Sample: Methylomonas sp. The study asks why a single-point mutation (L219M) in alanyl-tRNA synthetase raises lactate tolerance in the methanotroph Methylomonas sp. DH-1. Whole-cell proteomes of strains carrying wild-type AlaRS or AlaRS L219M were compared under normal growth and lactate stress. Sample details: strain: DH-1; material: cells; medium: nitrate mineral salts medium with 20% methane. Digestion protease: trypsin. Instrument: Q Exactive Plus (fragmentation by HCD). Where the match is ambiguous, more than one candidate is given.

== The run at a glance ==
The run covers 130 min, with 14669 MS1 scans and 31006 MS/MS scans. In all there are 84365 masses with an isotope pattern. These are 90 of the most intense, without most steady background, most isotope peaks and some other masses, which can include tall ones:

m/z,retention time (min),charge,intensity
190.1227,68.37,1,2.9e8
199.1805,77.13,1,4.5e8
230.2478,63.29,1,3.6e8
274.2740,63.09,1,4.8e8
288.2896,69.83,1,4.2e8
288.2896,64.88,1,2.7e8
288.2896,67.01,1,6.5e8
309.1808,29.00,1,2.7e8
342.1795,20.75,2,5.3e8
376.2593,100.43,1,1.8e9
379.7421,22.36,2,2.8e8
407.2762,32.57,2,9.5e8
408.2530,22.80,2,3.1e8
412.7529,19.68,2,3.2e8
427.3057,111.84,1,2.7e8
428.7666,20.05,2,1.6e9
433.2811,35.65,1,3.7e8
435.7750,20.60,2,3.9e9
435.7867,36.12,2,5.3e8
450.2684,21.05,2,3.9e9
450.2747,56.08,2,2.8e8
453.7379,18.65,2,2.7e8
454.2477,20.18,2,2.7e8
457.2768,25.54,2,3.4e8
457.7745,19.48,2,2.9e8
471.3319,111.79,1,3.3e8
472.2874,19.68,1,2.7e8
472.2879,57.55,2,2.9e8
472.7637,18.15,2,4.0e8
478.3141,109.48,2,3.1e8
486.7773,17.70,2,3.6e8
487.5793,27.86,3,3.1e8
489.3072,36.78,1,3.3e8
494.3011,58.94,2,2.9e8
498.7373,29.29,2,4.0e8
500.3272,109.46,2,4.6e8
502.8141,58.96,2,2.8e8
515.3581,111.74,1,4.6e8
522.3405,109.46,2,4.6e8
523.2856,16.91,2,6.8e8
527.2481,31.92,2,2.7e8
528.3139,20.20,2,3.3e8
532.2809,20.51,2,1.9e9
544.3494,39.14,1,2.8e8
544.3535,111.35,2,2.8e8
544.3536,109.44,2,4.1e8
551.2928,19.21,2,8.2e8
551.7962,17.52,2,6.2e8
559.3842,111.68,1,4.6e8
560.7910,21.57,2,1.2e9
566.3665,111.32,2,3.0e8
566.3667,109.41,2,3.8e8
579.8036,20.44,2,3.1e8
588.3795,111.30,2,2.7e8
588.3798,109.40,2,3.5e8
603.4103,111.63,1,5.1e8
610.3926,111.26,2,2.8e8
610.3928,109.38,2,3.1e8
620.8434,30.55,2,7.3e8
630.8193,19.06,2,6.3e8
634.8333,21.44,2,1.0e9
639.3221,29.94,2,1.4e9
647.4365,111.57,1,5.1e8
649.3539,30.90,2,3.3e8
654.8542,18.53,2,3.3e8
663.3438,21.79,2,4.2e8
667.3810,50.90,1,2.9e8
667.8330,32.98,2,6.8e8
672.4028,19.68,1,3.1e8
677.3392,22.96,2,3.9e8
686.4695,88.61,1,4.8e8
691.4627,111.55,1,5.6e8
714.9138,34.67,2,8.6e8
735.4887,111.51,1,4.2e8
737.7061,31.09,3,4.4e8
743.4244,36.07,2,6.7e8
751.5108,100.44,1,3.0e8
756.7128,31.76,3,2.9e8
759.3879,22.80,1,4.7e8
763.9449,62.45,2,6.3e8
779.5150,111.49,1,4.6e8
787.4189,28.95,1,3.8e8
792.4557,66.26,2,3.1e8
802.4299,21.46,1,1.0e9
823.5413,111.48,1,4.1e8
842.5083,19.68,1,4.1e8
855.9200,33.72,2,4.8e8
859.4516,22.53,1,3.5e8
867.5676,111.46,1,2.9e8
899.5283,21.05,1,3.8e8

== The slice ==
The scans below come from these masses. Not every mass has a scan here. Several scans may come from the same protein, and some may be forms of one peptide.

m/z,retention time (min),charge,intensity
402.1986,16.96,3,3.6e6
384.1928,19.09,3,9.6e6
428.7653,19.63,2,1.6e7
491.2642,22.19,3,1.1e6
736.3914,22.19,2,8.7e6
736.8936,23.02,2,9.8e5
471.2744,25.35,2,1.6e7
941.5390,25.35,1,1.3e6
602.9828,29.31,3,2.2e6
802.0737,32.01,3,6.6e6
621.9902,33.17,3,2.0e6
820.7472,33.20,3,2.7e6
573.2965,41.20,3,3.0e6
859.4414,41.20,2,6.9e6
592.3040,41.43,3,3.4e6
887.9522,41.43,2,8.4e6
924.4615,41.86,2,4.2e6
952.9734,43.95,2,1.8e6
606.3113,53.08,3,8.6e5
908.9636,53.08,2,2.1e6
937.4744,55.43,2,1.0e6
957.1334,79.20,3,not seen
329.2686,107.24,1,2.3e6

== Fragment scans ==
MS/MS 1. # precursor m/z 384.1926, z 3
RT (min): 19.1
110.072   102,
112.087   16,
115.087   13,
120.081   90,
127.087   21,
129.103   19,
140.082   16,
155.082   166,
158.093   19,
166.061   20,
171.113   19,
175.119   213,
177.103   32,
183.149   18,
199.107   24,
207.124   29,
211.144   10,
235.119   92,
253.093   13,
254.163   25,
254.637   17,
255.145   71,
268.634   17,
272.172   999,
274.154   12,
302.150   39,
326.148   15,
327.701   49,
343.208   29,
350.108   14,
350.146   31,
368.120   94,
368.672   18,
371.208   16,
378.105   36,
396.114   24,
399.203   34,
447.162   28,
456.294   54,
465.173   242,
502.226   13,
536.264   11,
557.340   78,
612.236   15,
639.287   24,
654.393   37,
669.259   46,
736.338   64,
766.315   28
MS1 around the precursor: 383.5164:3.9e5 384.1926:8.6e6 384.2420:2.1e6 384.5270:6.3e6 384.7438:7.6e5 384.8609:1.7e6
Explained peaks: 110.072 (H immonium), 112.087 (R-NH3 immonium), 120.081 (F immonium), 127.087 (int(PG-CO)), 155.082 (int(PG)), 158.093 (y1-NH3), 175.119 (y1), 183.149 (a2), 207.124 (int(PH-CO)), 211.144 (b2), 235.119 (int(PH)), 253.093 (int(HD)), 254.163 (y2-H2O), 255.145 (y2-NH3), 272.172 (y2), 302.150 (int(PGF)), 350.146 (int(PHD)), 368.120 (int(HDD)), 368.672 (y6^2+), 399.203 (int(PGFP)), 465.173 (int(PHDD)), 502.226 (y4), 536.264 (int(PGFPH)), 639.287 (y5), 736.338 (y6)
Assignment: IPGFPHDDPR
Chance of being right: 99%

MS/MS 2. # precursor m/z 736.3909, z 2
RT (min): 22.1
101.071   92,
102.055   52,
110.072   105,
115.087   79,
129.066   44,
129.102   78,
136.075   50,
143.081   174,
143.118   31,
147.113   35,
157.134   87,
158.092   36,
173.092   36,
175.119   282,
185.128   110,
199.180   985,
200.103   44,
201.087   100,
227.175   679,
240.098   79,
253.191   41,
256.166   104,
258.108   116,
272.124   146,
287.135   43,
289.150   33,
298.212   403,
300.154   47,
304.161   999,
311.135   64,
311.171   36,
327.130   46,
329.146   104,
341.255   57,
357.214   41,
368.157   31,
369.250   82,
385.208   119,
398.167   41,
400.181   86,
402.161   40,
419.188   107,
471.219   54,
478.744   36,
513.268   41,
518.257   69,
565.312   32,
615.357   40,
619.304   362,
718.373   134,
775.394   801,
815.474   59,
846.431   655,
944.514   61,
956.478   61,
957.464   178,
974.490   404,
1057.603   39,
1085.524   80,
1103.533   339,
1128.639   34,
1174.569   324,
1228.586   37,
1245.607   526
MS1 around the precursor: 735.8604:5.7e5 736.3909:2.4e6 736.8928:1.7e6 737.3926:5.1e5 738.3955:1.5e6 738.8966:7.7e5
Explained peaks: 101.071 (Q immonium), 102.055 (E immonium), 115.087 (int(AA-CO)), 129.066 (int(AG)), 143.081 (int(AA)), 157.134 (int(IA-CO)), 158.092 (y1-NH3), 173.092 (int(AE-CO)), 175.119 (y1), 185.128 (int(IA)), 199.180 (a2), 200.103 (int(QA)), 201.087 (int(AE)), 227.175 (b2), 240.098 (int(EQ-H2O)), 256.166 (int(IAA)), 258.108 (int(EQ)), 272.124 (int(AAE)), 287.135 (y2-NH3), 298.212 (b3), 304.161 (y2), 311.135 (int(AEQ-H2O)), 329.146 (int(AEQ)), 341.255 (a4), 357.214 (int(GVTV)), 369.250 (b4), 385.208 (int(IAAE)), 400.181 (int(AAEQ)), 402.161 (y3-NH3), 419.188 (y3), 478.744 (y9-H2O^2+), 518.257 (y4), 619.304 (y5), 718.373 (y6), 775.394 (y7), 846.431 (y8), 956.478 (y9-H2O), 957.464 (y9-NH3), 974.490 (y9), 1085.524 (y10-H2O), 1103.533 (y10), 1174.569 (y11), 1228.586 (y12-NH3), 1245.607 (y12)
Assignment: LIAAEQAGVTVDER
Chance of being right: 99%

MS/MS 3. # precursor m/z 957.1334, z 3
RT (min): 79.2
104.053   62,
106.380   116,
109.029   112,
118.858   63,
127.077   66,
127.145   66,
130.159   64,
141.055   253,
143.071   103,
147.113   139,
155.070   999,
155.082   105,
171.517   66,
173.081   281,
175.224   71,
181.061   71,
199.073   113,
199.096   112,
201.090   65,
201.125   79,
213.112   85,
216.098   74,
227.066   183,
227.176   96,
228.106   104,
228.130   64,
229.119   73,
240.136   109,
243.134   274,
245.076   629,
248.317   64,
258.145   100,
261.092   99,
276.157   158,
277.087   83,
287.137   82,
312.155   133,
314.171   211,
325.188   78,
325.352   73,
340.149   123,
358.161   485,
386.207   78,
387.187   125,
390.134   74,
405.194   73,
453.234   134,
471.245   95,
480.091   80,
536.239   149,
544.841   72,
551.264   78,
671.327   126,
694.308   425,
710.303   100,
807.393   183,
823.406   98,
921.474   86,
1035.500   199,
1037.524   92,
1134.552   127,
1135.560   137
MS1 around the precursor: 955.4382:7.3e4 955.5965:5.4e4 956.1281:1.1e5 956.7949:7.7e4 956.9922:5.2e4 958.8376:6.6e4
Explained peaks: none made
Assignment: unknown

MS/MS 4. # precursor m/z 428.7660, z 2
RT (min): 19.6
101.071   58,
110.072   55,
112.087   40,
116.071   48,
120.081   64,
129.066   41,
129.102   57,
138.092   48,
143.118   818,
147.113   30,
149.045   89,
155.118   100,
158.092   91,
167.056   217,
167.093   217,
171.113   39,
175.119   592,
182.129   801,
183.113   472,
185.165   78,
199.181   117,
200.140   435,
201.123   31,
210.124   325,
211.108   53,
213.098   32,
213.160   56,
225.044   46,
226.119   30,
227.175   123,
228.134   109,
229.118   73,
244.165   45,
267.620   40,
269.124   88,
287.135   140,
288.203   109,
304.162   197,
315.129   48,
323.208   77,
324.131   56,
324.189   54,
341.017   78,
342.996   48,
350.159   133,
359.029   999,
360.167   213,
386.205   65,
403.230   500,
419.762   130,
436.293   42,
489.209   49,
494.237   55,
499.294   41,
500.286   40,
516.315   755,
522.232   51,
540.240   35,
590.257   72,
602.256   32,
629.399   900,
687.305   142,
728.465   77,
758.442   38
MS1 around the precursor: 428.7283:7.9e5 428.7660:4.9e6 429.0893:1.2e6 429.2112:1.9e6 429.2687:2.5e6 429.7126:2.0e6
Explained peaks: 101.071 (a1), 112.087 (R-NH3 immonium), 158.092 (y1-NH3), 175.119 (y1), 185.165 (int(VI-CO)), 199.181 (int(IL-CO)), 200.140 (a2), 201.123 (int(VE-CO)), 210.124 (b2-H2O), 211.108 (b2-NH3), 213.160 (int(VI)), 227.175 (int(IL)), 228.134 (b2), 229.118 (int(VE)), 287.135 (y2-NH3), 304.162 (y2), 323.208 (b3-H2O), 324.189 (b3-NH3), 386.205 (y3-NH3), 403.230 (y3), 419.762 (p-H2O^2+), 436.293 (b4-H2O), 516.315 (y4), 629.399 (y5), 728.465 (y6)
Assignment: QVILVER
Chance of being right: 99%

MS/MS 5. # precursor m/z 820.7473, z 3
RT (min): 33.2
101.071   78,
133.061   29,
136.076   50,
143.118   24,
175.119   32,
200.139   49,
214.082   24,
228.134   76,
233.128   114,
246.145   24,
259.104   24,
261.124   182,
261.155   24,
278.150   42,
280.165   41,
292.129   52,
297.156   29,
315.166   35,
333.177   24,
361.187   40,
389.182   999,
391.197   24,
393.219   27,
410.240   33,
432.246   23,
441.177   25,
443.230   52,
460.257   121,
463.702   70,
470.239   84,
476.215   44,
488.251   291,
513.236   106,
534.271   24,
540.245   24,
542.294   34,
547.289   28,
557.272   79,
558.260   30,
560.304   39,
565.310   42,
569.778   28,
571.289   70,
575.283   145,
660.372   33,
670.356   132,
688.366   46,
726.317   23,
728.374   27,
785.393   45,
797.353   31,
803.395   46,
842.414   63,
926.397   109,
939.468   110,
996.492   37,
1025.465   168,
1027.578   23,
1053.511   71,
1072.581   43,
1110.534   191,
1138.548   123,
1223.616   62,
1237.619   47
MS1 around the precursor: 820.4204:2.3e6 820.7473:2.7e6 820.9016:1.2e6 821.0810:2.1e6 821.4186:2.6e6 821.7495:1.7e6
Explained peaks: 101.071 (Q immonium), 136.076 (Y immonium), 175.119 (y1), 228.134 (int(LGG)), 259.104 (b2), 391.197 (int(TAAF)), 463.702 (b8^2+), 470.239 (y9^2+), 476.215 (int(PGGYT)), 513.236 (b9^2+), 565.310 (y5), 569.778 (b10^2+), 726.317 (b6), 728.374 (y6), 785.393 (y7), 797.353 (b7), 842.414 (y8), 926.397 (b8), 939.468 (y9), 996.492 (y10), 1025.465 (b9), 1053.511 (y11), 1110.534 (y12), 1138.548 (b10), 1223.616 (y13), 1237.619 (b11)
Assignment: [+57.0215]-SNTQTHAEVLVLGGGPGGYTAAFR
Chance of being right: 70%

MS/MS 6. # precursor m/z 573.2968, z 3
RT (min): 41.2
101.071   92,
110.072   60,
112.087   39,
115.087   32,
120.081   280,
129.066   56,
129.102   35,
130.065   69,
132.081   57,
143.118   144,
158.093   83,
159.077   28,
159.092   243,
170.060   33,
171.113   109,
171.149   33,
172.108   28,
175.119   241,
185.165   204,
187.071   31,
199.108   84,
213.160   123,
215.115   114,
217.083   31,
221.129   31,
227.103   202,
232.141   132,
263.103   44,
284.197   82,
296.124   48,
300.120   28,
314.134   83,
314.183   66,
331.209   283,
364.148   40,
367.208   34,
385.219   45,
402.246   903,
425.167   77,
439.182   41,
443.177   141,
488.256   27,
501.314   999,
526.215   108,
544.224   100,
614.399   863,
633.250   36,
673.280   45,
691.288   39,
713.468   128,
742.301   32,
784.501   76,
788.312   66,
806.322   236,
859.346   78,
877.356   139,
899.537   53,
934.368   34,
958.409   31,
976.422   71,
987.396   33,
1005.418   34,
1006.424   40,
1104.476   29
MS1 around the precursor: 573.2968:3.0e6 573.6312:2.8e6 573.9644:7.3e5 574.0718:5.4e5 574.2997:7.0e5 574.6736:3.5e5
Explained peaks: 101.071 (a2), 112.087 (R-NH3 immonium), 120.081 (F immonium), 129.066 (b2), 143.118 (int(AV-CO)), 158.093 (y1-NH3), 159.077 (int(DA-CO)), 171.113 (int(AV)), 175.119 (y1), 185.165 (int(VL-CO)), 187.071 (int(DA)), 199.108 (int(PE-CO)), 213.160 (int(VL)), 215.115 (y2-NH3), 217.083 (int(ES)), 227.103 (int(PE)), 232.141 (y2), 263.103 (int(FD)), 284.197 (int(AVL)), 296.124 (int(PES-H2O)), 314.134 (int(PES)), 314.183 (y3-NH3), 331.209 (y3), 364.148 (int(TFD)), 385.219 (y4-NH3), 402.246 (y4), 443.177 (int(PESE)), 501.314 (y5), 544.224 (int(PESET)), 614.399 (y6), 713.468 (y7), 784.501 (y8), 899.537 (y9), 1005.418 (b10), 1006.424 (b10 iso1), 1104.476 (b11)
Assignment: GAPESETFDAVLVAVGR
Chance of being right: 99%

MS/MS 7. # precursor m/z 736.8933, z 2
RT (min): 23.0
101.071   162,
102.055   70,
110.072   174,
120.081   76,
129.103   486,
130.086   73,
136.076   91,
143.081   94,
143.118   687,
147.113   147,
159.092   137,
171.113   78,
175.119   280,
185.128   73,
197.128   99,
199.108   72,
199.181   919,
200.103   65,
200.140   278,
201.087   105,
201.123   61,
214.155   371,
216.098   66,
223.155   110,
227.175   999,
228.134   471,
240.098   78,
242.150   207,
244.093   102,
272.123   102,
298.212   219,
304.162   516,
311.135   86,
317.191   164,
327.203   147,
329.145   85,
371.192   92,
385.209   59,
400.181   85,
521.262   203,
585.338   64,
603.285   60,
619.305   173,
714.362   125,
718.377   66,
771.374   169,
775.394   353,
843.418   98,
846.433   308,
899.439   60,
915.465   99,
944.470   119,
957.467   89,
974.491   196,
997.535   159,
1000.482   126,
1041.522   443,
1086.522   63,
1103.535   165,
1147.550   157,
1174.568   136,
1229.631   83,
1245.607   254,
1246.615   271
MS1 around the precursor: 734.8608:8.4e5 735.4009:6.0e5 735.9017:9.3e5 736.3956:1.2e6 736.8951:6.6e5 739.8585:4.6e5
Explained peaks: 101.071 (Q immonium), 102.055 (E immonium), 175.119 (y1), 199.181 (a2), 227.175 (b2), 228.134 (int(AGV)), 272.123 (int(AAE)), 298.212 (b3), 304.162 (y2), 311.135 (int(AEQ-H2O)), 329.145 (int(AEQ)), 385.209 (int(IAAE)), 400.181 (int(AAEQ)), 619.305 (y5), 718.377 (y6), 775.394 (y7), 846.433 (y8), 957.467 (y9-NH3), 974.491 (y9), 1103.535 (y10), 1174.568 (y11), 1245.607 (y12), 1246.615 (y12 iso1)
Assignment: LIAAEQAGVTVDER via the M+1 peak
Chance of being right: 99%

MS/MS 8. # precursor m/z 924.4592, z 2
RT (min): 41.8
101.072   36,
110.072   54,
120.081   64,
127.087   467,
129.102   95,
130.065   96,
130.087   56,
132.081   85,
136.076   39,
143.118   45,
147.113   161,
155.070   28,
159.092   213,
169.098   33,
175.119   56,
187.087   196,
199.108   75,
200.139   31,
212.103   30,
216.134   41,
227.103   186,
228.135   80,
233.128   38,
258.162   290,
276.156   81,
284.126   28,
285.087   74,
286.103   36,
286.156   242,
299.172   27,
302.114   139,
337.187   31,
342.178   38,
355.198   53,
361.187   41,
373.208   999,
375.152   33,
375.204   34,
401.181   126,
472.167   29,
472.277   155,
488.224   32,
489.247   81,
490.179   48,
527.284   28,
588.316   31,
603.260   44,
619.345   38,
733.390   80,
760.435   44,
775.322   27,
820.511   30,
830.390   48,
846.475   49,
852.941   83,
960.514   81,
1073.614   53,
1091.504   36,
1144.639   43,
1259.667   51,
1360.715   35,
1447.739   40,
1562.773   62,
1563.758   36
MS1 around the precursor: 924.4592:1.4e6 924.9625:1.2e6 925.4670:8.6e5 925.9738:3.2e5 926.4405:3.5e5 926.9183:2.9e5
Explained peaks: 120.081 (F immonium), 129.102 (y1-H2O), 130.087 (y1-NH3), 147.113 (y1), 159.092 (W immonium), 199.108 (int(PE-CO)), 200.139 (int(LN-CO)), 227.103 (int(PE)), 228.135 (int(LN)), 258.162 (a2), 276.156 (y2), 286.156 (b2), 299.172 (int(ALN)), 302.114 (int(WD)), 342.178 (int(NLN)), 355.198 (y3-H2O), 361.187 (int(NFV)), 373.208 (y3), 375.152 (int(STDA)), 375.204 (int(LNF)), 401.181 (b3), 472.277 (y4), 489.247 (int(NLNF)), 619.345 (y5), 733.390 (y6), 775.322 (b7), 846.475 (y7), 960.514 (y8), 1073.614 (y9), 1144.639 (y10), 1259.667 (y11), 1360.715 (y12), 1447.739 (y13), 1562.773 (y14)
Assignment: VWDSTDALNLNFVPEK
Chance of being right: 99%

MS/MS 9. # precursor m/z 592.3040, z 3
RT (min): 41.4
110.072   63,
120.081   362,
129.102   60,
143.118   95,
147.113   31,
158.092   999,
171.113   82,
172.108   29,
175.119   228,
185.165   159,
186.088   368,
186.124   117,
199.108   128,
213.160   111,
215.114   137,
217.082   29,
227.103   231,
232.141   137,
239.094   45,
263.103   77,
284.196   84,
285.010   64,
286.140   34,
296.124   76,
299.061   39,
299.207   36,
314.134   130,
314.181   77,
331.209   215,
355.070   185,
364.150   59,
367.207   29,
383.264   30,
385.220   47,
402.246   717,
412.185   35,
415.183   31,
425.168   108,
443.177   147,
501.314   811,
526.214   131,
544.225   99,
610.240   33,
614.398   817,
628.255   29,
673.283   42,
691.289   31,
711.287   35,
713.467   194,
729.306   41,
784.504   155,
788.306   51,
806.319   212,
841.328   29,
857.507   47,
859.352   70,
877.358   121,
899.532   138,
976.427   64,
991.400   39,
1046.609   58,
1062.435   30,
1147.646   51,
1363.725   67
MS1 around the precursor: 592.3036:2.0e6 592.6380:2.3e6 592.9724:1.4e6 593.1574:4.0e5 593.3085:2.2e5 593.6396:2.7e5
Compared with scan 6, this peptide measures about 57.02 Da heavier. Shared peaks include that scan's y2, y3, y4, y5, y6, y7, y8 and y9. Shifted by that mass: that scan's b2 to 186.088, b10 to 1062.435.
Explained peaks: 120.081 (F immonium), 143.118 (int(AV-CO)), 158.092 (a2), 171.113 (int(AV)), 175.119 (y1), 185.165 (int(VL-CO)), 186.088 (b2), 199.108 (int(PE-CO)), 213.160 (int(VL)), 215.114 (y2-NH3), 217.082 (int(ES)), 227.103 (int(PE)), 232.141 (y2), 263.103 (int(FD)), 284.196 (int(AVL)), 286.140 (int(DAV)), 296.124 (int(PES-H2O)), 314.134 (int(PES)), 314.181 (y3-NH3), 331.209 (y3), 364.150 (int(TFD)), 383.264 (int(AVLV)), 385.220 (y4-NH3), 402.246 (y4), 412.185 (b4), 443.177 (int(PESE)), 501.314 (y5), 544.225 (int(PESET)), 610.240 (b6-H2O), 614.398 (y6), 628.255 (b6), 691.289 (int(PESETF)), 713.467 (y7), 729.306 (b7), 784.504 (y8), 899.532 (y9), 991.400 (b9), 1046.609 (y10), 1062.435 (b10), 1147.646 (y11), 1363.725 (y13)
Assignment: [+57.0215]-GAPESETFDAVLVAVGR
Chance of being right: 70%

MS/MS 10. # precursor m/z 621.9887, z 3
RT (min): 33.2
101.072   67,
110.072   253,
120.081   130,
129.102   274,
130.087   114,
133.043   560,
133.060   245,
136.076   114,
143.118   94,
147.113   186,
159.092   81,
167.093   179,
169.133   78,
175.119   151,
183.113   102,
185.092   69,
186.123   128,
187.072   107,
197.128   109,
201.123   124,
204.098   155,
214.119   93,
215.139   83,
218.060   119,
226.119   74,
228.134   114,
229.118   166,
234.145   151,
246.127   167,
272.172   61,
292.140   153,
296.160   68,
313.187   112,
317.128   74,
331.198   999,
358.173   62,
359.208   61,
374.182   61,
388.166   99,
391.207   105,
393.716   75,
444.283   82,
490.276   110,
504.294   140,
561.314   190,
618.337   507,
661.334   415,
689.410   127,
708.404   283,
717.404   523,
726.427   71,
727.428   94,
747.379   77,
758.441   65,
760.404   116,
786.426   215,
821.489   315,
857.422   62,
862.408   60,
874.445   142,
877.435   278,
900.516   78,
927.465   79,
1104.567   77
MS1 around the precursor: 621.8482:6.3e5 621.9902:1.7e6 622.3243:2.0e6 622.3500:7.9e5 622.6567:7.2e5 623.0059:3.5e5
Explained peaks: 110.072 (H immonium), 129.102 (y1-H2O), 130.087 (y1-NH3), 133.043 (C(cam) immonium), 147.113 (y1), 167.093 (a1), 169.133 (int(PV-CO)), 185.092 (int(PS)), 186.123 (int(NV-CO)), 197.128 (int(PV)), 214.119 (int(NV)), 218.060 (int(GC[+57.0215])), 228.134 (int(LN)), 234.145 (y2), 292.140 (b2), 313.187 (y3-H2O), 317.128 (int(GVC[+57.0215])), 331.198 (y3), 359.208 (b7^2+), 388.166 (int(C[+57.0215]LN)), 391.207 (b3), 444.283 (y4), 504.294 (b4), 561.314 (b5), 618.337 (b6), 661.334 (y6), 689.410 (a7), 717.404 (b7), 760.404 (y7), 857.422 (y8-NH3), 874.445 (y8), 877.435 (b8), 1104.567 (b10)
Assignment: [+57.0215]-HPVLGGVC[+57.0215]LNVGC[+57.0215]IPSK
Chance of being right: 40%
Next best: H[+57.0215]PVLGGVC[+57.0215]LNVGC[+57.0215]IPSK [30%]

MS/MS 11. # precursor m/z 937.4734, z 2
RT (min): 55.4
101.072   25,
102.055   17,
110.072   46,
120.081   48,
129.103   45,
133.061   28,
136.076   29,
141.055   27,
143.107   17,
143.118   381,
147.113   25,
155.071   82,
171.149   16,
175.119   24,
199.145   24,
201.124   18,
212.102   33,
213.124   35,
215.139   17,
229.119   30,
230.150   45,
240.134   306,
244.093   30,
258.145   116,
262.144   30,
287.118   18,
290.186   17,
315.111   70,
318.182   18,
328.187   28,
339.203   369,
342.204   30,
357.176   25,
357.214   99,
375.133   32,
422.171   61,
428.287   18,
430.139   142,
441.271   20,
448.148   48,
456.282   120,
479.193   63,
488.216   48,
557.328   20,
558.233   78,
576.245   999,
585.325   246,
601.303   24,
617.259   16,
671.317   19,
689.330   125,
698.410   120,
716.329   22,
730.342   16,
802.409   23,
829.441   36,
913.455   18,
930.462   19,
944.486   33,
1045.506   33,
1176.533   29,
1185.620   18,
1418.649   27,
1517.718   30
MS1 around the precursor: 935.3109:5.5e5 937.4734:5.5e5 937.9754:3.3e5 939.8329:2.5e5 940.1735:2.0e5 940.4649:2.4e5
Explained peaks: 101.072 (Q immonium), 102.055 (E immonium), 129.103 (y1-H2O), 143.118 (a1), 147.113 (y1), 171.149 (int(VV-CO)), 199.145 (int(VV)), 201.124 (int(VE-CO)), 229.119 (int(VE)), 230.150 (a2), 240.134 (b2-H2O), 244.093 (int(DQ)), 258.145 (b2), 262.144 (y2), 315.111 (int(PGC[+57.0215])), 328.187 (int(VVE)), 339.203 (b3-H2O), 342.204 (int(VEL)), 357.176 (int(DQI)), 357.214 (b3), 375.133 (int(MDQ)), 422.171 (y3), 428.287 (a4), 430.139 (int(PGC[+57.0215]D)), 441.271 (int(VVEL)), 456.282 (b4), 479.193 (y4), 488.216 (int(LMDQ)), 557.328 (a5), 558.233 (y5-H2O), 576.245 (y5), 585.325 (b5), 671.317 (y6-H2O), 689.330 (y6), 698.410 (b6), 802.409 (y7), 829.441 (b7), 913.455 (y8-NH3), 930.462 (y8), 944.486 (b8), 1045.506 (y9), 1176.533 (y10), 1185.620 (b10), 1517.718 (y13)
Assignment: [+57.0215]-ISVVELMDQIIPGC[+57.0215]DK
Chance of being right: 75%

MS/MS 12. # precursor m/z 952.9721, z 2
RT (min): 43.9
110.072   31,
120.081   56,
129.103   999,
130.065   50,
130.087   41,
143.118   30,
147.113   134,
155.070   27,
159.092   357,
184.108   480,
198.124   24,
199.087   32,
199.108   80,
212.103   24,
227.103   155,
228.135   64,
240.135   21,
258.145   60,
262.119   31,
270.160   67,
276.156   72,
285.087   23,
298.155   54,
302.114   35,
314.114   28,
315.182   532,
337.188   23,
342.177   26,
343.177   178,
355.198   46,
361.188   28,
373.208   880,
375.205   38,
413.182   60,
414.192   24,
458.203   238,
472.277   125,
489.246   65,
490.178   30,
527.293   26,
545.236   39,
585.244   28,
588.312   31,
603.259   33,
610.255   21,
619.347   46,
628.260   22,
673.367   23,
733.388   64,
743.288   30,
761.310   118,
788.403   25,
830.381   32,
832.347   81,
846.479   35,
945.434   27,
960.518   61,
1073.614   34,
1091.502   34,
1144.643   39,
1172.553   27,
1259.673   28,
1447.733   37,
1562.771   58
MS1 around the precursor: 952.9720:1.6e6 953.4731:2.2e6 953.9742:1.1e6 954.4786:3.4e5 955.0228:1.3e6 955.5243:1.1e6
Against scan 8, the neutral mass is about 57.03 Da heavier. Shared peaks include scan 8's y5, y6, y7, y8, y10, y11, y13 and y14. Moved by the same mass: that scan's b2 to 343.177, b3 to 458.203, b7 to 832.347.
Explained peaks: 120.081 (F immonium), 129.103 (a1), 130.087 (y1-NH3), 147.113 (y1), 159.092 (W immonium), 199.108 (int(PE-CO)), 227.103 (int(PE)), 228.135 (int(LN)), 258.145 (y2-H2O), 262.119 (int(NF)), 276.156 (y2), 302.114 (int(WD)), 315.182 (a2), 342.177 (int(NLN)), 343.177 (b2), 355.198 (y3-H2O), 361.188 (int(NFV)), 373.208 (y3), 375.205 (int(LNF)), 458.203 (b3), 472.277 (y4), 489.246 (int(NLNF)), 545.236 (b4), 619.347 (y5), 733.388 (y6), 761.310 (b6), 832.347 (b7), 846.479 (y7), 945.434 (b8), 960.518 (y8), 1144.643 (y10), 1172.553 (b10), 1259.673 (y11), 1447.733 (y13), 1562.771 (y14)
Assignment: [+57.0215]-VWDSTDALNLNFVPEK
Chance of being right: 75%

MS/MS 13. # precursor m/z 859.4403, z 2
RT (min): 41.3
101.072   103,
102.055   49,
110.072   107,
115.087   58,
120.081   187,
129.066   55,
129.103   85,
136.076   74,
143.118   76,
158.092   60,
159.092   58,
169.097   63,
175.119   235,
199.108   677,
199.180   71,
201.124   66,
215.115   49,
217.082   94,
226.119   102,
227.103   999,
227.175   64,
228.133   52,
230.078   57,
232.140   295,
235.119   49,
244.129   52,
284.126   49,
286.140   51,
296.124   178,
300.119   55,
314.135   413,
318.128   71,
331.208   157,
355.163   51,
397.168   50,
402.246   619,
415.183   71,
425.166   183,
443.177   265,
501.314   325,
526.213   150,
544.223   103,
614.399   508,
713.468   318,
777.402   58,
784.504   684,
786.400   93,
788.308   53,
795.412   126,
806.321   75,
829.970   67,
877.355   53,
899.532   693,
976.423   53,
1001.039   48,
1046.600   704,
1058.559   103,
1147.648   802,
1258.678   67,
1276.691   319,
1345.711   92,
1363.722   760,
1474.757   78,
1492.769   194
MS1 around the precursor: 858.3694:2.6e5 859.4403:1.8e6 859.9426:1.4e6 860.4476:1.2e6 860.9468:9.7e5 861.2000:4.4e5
Same neutral mass as scan 6, at another charge and at about the same time. Shared peaks include scan 6's y2, y3, y4, y5, y6, y7, y8 and y9.
Explained peaks: 101.072 (a2), 102.055 (E immonium), 120.081 (F immonium), 129.066 (b2), 158.092 (y1-NH3), 169.097 (int(AP)), 175.119 (y1), 199.108 (int(PE-CO)), 215.115 (y2-NH3), 217.082 (int(ES)), 226.119 (b3), 227.103 (int(PE)), 228.133 (int(AVG)), 232.140 (y2), 286.140 (int(DAV)), 296.124 (int(PES-H2O)), 300.119 (int(SET-H2O)), 314.135 (int(PES)), 318.128 (int(SET)), 331.208 (y3), 355.163 (b4), 402.246 (y4), 443.177 (int(PESE)), 501.314 (y5), 544.223 (int(PESET)), 614.399 (y6), 713.468 (y7), 784.504 (y8), 795.412 (y15^2+), 899.532 (y9), 1046.600 (y10), 1147.648 (y11), 1258.678 (y12-H2O), 1276.691 (y12), 1345.711 (y13-H2O), 1363.722 (y13), 1474.757 (y14-H2O), 1492.769 (y14)
Assignment: GAPESETFDAVLVAVGR
Chance of being right: 99%

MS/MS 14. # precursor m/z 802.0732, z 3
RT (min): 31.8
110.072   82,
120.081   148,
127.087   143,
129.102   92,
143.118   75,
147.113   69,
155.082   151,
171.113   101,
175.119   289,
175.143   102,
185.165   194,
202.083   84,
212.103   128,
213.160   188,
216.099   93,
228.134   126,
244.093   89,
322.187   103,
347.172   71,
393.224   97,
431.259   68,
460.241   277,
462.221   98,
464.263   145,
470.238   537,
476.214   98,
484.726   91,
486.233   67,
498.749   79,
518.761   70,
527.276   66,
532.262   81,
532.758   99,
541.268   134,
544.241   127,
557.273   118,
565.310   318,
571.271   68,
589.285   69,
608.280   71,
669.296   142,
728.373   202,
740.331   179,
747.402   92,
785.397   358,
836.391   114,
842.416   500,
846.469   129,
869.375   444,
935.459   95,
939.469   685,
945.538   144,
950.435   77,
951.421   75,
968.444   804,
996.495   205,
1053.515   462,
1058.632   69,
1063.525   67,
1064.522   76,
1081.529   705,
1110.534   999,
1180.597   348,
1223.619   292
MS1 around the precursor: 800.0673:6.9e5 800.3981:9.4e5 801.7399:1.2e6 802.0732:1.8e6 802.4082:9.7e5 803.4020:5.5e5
Explained peaks: 110.072 (H immonium), 120.081 (F immonium), 127.087 (int(GP-CO)), 143.118 (int(LG-CO)), 155.082 (int(GP)), 171.113 (int(LG)), 175.119 (y1), 185.165 (int(VL-CO)), 202.083 (b2), 212.103 (int(GGP)), 213.160 (int(VL)), 216.099 (int(NT)), 228.134 (int(LGG)), 322.187 (y2), 393.224 (y3), 464.263 (y4), 470.238 (y9^2+), 476.214 (b9-NH3^2+), 484.726 (b9^2+), 498.749 (y10^2+), 532.262 (b10-H2O^2+), 532.758 (b10-NH3^2+), 541.268 (b10^2+), 565.310 (y5), 669.296 (b6), 728.373 (y6), 740.331 (b7), 785.397 (y7), 842.416 (y8), 869.375 (b8), 939.469 (y9), 950.435 (b9-H2O), 951.421 (b9-NH3), 968.444 (b9), 996.495 (y10), 1053.515 (y11), 1063.525 (b10-H2O), 1064.522 (b10-H2O iso1), 1081.529 (b10), 1110.534 (y12), 1180.597 (b11), 1223.619 (y13)
Assignment: SNTQTHAEVLVLGGGPGGYTAAFR via the M+1 peak
Chance of being right: 99%

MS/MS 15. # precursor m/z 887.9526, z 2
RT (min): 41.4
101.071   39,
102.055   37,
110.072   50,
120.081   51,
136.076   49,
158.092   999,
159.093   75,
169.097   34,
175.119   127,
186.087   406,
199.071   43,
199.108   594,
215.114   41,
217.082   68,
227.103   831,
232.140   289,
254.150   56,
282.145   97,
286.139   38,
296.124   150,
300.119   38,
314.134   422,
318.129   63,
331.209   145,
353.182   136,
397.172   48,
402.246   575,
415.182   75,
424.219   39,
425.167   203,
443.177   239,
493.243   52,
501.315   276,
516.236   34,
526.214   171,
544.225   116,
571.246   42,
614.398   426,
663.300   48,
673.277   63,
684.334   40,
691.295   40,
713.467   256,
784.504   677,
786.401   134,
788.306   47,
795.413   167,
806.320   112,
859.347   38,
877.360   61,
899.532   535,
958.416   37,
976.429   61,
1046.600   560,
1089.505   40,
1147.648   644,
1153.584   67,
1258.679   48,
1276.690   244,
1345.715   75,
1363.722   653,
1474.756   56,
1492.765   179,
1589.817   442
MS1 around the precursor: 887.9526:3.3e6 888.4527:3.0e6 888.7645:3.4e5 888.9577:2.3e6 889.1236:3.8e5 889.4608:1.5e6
Relative to scan 6, the neutral mass is about 57.02 Da heavier. Shared peaks include scan 6's y2, y3, y4, y5, y6, y7, y8 and y9. Shifted by that mass: that scan's b2 to 186.087.
Explained peaks: 102.055 (E immonium), 120.081 (F immonium), 158.092 (a2), 169.097 (int(AP)), 175.119 (y1), 186.087 (b2), 199.071 (int(ES-H2O)), 199.108 (int(PE-CO)), 215.114 (y2-NH3), 217.082 (int(ES)), 227.103 (int(PE)), 232.140 (y2), 286.139 (int(DAV)), 296.124 (int(PES-H2O)), 300.119 (int(SET-H2O)), 314.134 (int(PES)), 318.129 (int(SET)), 331.209 (y3), 402.246 (y4), 443.177 (int(PESE)), 501.315 (y5), 544.225 (int(PESET)), 614.398 (y6), 691.295 (int(PESETF)), 713.467 (y7), 784.504 (y8), 786.401 (y15-H2O^2+), 795.413 (y15^2+), 899.532 (y9), 1046.600 (y10), 1147.648 (y11), 1258.679 (y12-H2O), 1276.690 (y12), 1345.715 (y13-H2O), 1363.722 (y13), 1474.756 (y14-H2O), 1492.765 (y14), 1589.817 (y15)
Assignment: [+57.0215]-GAPESETFDAVLVAVGR
Chance of being right: 65%

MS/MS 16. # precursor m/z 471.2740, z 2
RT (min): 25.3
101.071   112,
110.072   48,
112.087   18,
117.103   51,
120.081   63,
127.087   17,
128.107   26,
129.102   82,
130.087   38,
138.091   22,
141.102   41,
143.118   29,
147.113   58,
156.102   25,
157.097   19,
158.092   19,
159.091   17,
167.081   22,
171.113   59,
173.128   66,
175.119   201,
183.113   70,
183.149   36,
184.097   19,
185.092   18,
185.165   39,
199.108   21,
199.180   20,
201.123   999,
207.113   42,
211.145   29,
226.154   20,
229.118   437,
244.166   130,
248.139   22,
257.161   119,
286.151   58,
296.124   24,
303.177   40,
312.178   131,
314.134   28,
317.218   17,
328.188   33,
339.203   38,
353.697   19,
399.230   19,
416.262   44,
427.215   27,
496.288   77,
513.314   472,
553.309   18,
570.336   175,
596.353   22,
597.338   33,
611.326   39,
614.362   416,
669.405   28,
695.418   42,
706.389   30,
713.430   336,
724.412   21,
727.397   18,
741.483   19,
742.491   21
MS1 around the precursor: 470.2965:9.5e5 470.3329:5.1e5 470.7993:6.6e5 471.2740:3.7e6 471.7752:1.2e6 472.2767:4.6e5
Explained peaks: 101.071 (Q immonium), 112.087 (R-NH3 immonium), 158.092 (y1-NH3), 171.113 (int(TP-CO)), 175.119 (y1), 183.149 (int(PL-CO)), 199.108 (int(TP)), 201.123 (a2), 211.145 (int(PL)), 229.118 (b2), 257.161 (y4^2+), 286.151 (y2-NH3), 303.177 (y2), 328.188 (b3), 339.203 (int(PLQ)), 416.262 (y3), 496.288 (y4-NH3), 513.314 (y4), 596.353 (y5-H2O), 597.338 (y5-NH3), 614.362 (y5), 695.418 (y6-H2O), 713.430 (y6)
Assignment: DLVTPLQR
Chance of being right: 99%

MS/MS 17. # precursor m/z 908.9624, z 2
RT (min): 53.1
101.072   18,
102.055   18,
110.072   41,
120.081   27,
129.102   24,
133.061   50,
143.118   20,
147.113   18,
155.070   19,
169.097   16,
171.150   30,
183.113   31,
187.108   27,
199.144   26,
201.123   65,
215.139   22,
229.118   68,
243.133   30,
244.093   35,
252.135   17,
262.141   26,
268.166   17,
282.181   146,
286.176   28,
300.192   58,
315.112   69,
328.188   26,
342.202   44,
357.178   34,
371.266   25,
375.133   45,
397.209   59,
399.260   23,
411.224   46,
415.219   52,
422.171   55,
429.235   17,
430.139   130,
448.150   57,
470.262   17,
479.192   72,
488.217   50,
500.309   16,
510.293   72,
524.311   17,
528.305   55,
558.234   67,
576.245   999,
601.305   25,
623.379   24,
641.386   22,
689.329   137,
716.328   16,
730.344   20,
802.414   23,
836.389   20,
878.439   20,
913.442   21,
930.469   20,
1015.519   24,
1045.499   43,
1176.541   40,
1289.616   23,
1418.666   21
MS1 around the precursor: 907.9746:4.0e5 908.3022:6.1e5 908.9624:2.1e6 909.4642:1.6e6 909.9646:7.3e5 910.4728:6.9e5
Explained peaks: 101.072 (Q immonium), 102.055 (E immonium), 129.102 (y1-H2O), 147.113 (y1), 169.097 (int(SV-H2O)), 171.150 (int(VV-CO)), 183.113 (b2-H2O), 187.108 (int(SV)), 199.144 (int(VV)), 201.123 (b2), 215.139 (int(EL-CO)), 229.118 (int(VE)), 243.133 (int(EL)), 244.093 (int(DQ)), 262.141 (y2), 268.166 (int(IPG)), 282.181 (b3-H2O), 286.176 (int(SVV)), 300.192 (b3), 315.112 (int(PGC[+57.0215])), 328.188 (int(VVE)), 342.202 (int(VEL)), 357.178 (int(DQI)), 371.266 (a4), 375.133 (int(MDQ)), 399.260 (b4), 415.219 (int(SVVE)), 422.171 (y3), 430.139 (int(PGC[+57.0215]D)), 470.262 (int(DQII)), 479.192 (y4), 488.217 (int(LMDQ)), 500.309 (a5), 510.293 (b5-H2O), 528.305 (b5), 558.234 (y5-H2O), 576.245 (y5), 623.379 (b6-H2O), 641.386 (b6), 689.329 (y6), 802.414 (y7), 913.442 (y8-NH3), 930.469 (y8), 1015.519 (b9), 1045.499 (y9), 1176.541 (y10), 1289.616 (y11), 1418.666 (y12)
Assignment: ISVVELMDQIIPGC[+57.0215]DK
Chance of being right: 99%

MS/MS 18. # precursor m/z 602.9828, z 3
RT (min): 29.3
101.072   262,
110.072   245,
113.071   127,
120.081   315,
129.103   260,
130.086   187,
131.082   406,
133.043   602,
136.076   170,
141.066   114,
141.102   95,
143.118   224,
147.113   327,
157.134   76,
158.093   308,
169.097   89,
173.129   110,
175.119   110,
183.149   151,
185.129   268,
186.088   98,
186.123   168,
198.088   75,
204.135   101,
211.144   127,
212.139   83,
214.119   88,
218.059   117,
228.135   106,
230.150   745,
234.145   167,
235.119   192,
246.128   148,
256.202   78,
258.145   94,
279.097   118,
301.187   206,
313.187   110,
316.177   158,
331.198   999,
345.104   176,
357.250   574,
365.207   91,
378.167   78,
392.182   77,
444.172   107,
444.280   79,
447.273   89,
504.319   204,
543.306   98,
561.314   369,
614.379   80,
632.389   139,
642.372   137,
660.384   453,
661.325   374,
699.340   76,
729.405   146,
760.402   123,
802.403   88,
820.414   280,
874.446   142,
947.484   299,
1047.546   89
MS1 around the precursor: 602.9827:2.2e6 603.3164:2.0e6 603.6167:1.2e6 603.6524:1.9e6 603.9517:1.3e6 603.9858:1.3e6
Explained peaks: 110.072 (H immonium), 129.103 (y1-H2O), 130.086 (y1-NH3), 133.043 (C(cam) immonium), 147.113 (y1), 214.119 (int(GGV)), 228.135 (int(LGG)), 234.145 (y2), 235.119 (b2), 313.187 (y3-H2O), 316.177 (b3-H2O), 331.198 (y3), 444.280 (y4), 447.273 (b4), 543.306 (b6-H2O), 561.314 (b6), 632.389 (a7), 642.372 (b7-H2O), 660.384 (b7), 760.402 (y7), 802.403 (b8-H2O), 820.414 (b8), 874.446 (y8), 1047.546 (b10)
Assignment: HPVLGGVC[+57.0215]LNVGC[+57.0215]IPSK
Chance of being right: 99%

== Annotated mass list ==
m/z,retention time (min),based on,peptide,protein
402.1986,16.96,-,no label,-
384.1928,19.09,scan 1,IPGFPHDDPR,Dihydrolipoyl dehydrogenase (A0A177NL76)
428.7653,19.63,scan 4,QVILVER,a variant or close relative of Dihydrolipoyl dehydrogenase (A0A177NL76)
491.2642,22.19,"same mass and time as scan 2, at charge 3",LIAAEQAGVTVDER,Dihydrolipoyl dehydrogenase (A0A177NL76)
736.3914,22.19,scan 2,LIAAEQAGVTVDER,Dihydrolipoyl dehydrogenase (A0A177NL76)
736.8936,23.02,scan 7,LIAAEQAGVTVDER via the M+1 peak,Dihydrolipoyl dehydrogenase (A0A177NL76)
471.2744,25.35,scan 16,DLVTPLQR,Dihydrolipoyl dehydrogenase (A0A177NL76)
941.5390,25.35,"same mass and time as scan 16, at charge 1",DLVTPLQR,Dihydrolipoyl dehydrogenase (A0A177NL76)
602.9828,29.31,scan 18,HPVLGGVC[+57.0215]LNVGC[+57.0215]IPSK,Dihydrolipoyl dehydrogenase (A0A177NL76)
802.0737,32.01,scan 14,SNTQTHAEVLVLGGGPGGYTAAFR via the M+1 peak,Dihydrolipoyl dehydrogenase (A0A177NL76)
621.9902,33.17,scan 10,[+57.0215]-HPVLGGVC[+57.0215]LNVGC[+57.0215]IPSK (only a guess),"Dihydrolipoyl dehydrogenase (A0A177NL76), if the peptide is right"
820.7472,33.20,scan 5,[+57.0215]-SNTQTHAEVLVLGGGPGGYTAAFR (uncertain),"Dihydrolipoyl dehydrogenase (A0A177NL76), if the peptide is right"
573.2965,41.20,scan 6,GAPESETFDAVLVAVGR,Dihydrolipoyl dehydrogenase (A0A177NL76)
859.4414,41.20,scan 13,GAPESETFDAVLVAVGR,Dihydrolipoyl dehydrogenase (A0A177NL76)
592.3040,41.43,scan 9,[+57.0215]-GAPESETFDAVLVAVGR (uncertain),"Dihydrolipoyl dehydrogenase (A0A177NL76), if the peptide is right"
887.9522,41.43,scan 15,[+57.0215]-GAPESETFDAVLVAVGR (uncertain),"Dihydrolipoyl dehydrogenase (A0A177NL76), if the peptide is right"
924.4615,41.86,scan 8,VWDSTDALNLNFVPEK,Dihydrolipoyl dehydrogenase (A0A177NL76)
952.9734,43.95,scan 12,[+57.0215]-VWDSTDALNLNFVPEK (uncertain),"Dihydrolipoyl dehydrogenase (A0A177NL76), if the peptide is right"
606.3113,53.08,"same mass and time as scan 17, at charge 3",ISVVELMDQIIPGC[+57.0215]DK,Dihydrolipoyl dehydrogenase (A0A177NL76)
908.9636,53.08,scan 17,ISVVELMDQIIPGC[+57.0215]DK,Dihydrolipoyl dehydrogenase (A0A177NL76)
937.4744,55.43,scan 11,[+57.0215]-ISVVELMDQIIPGC[+57.0215]DK (uncertain),"Dihydrolipoyl dehydrogenase (A0A177NL76), if the peptide is right"
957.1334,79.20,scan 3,no label,-
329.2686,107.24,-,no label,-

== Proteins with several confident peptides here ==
- Scans 1, 2, 4, 6, 7, 8, 13, 14, 16, 17 and 18: 9 peptides of Dihydrolipoyl dehydrogenase (A1507_00545, A0A177NL76, Methylomonas koyamae) or of its close relatives. Scans 5, 9, 10, 11, 12 and 15 may belong here too.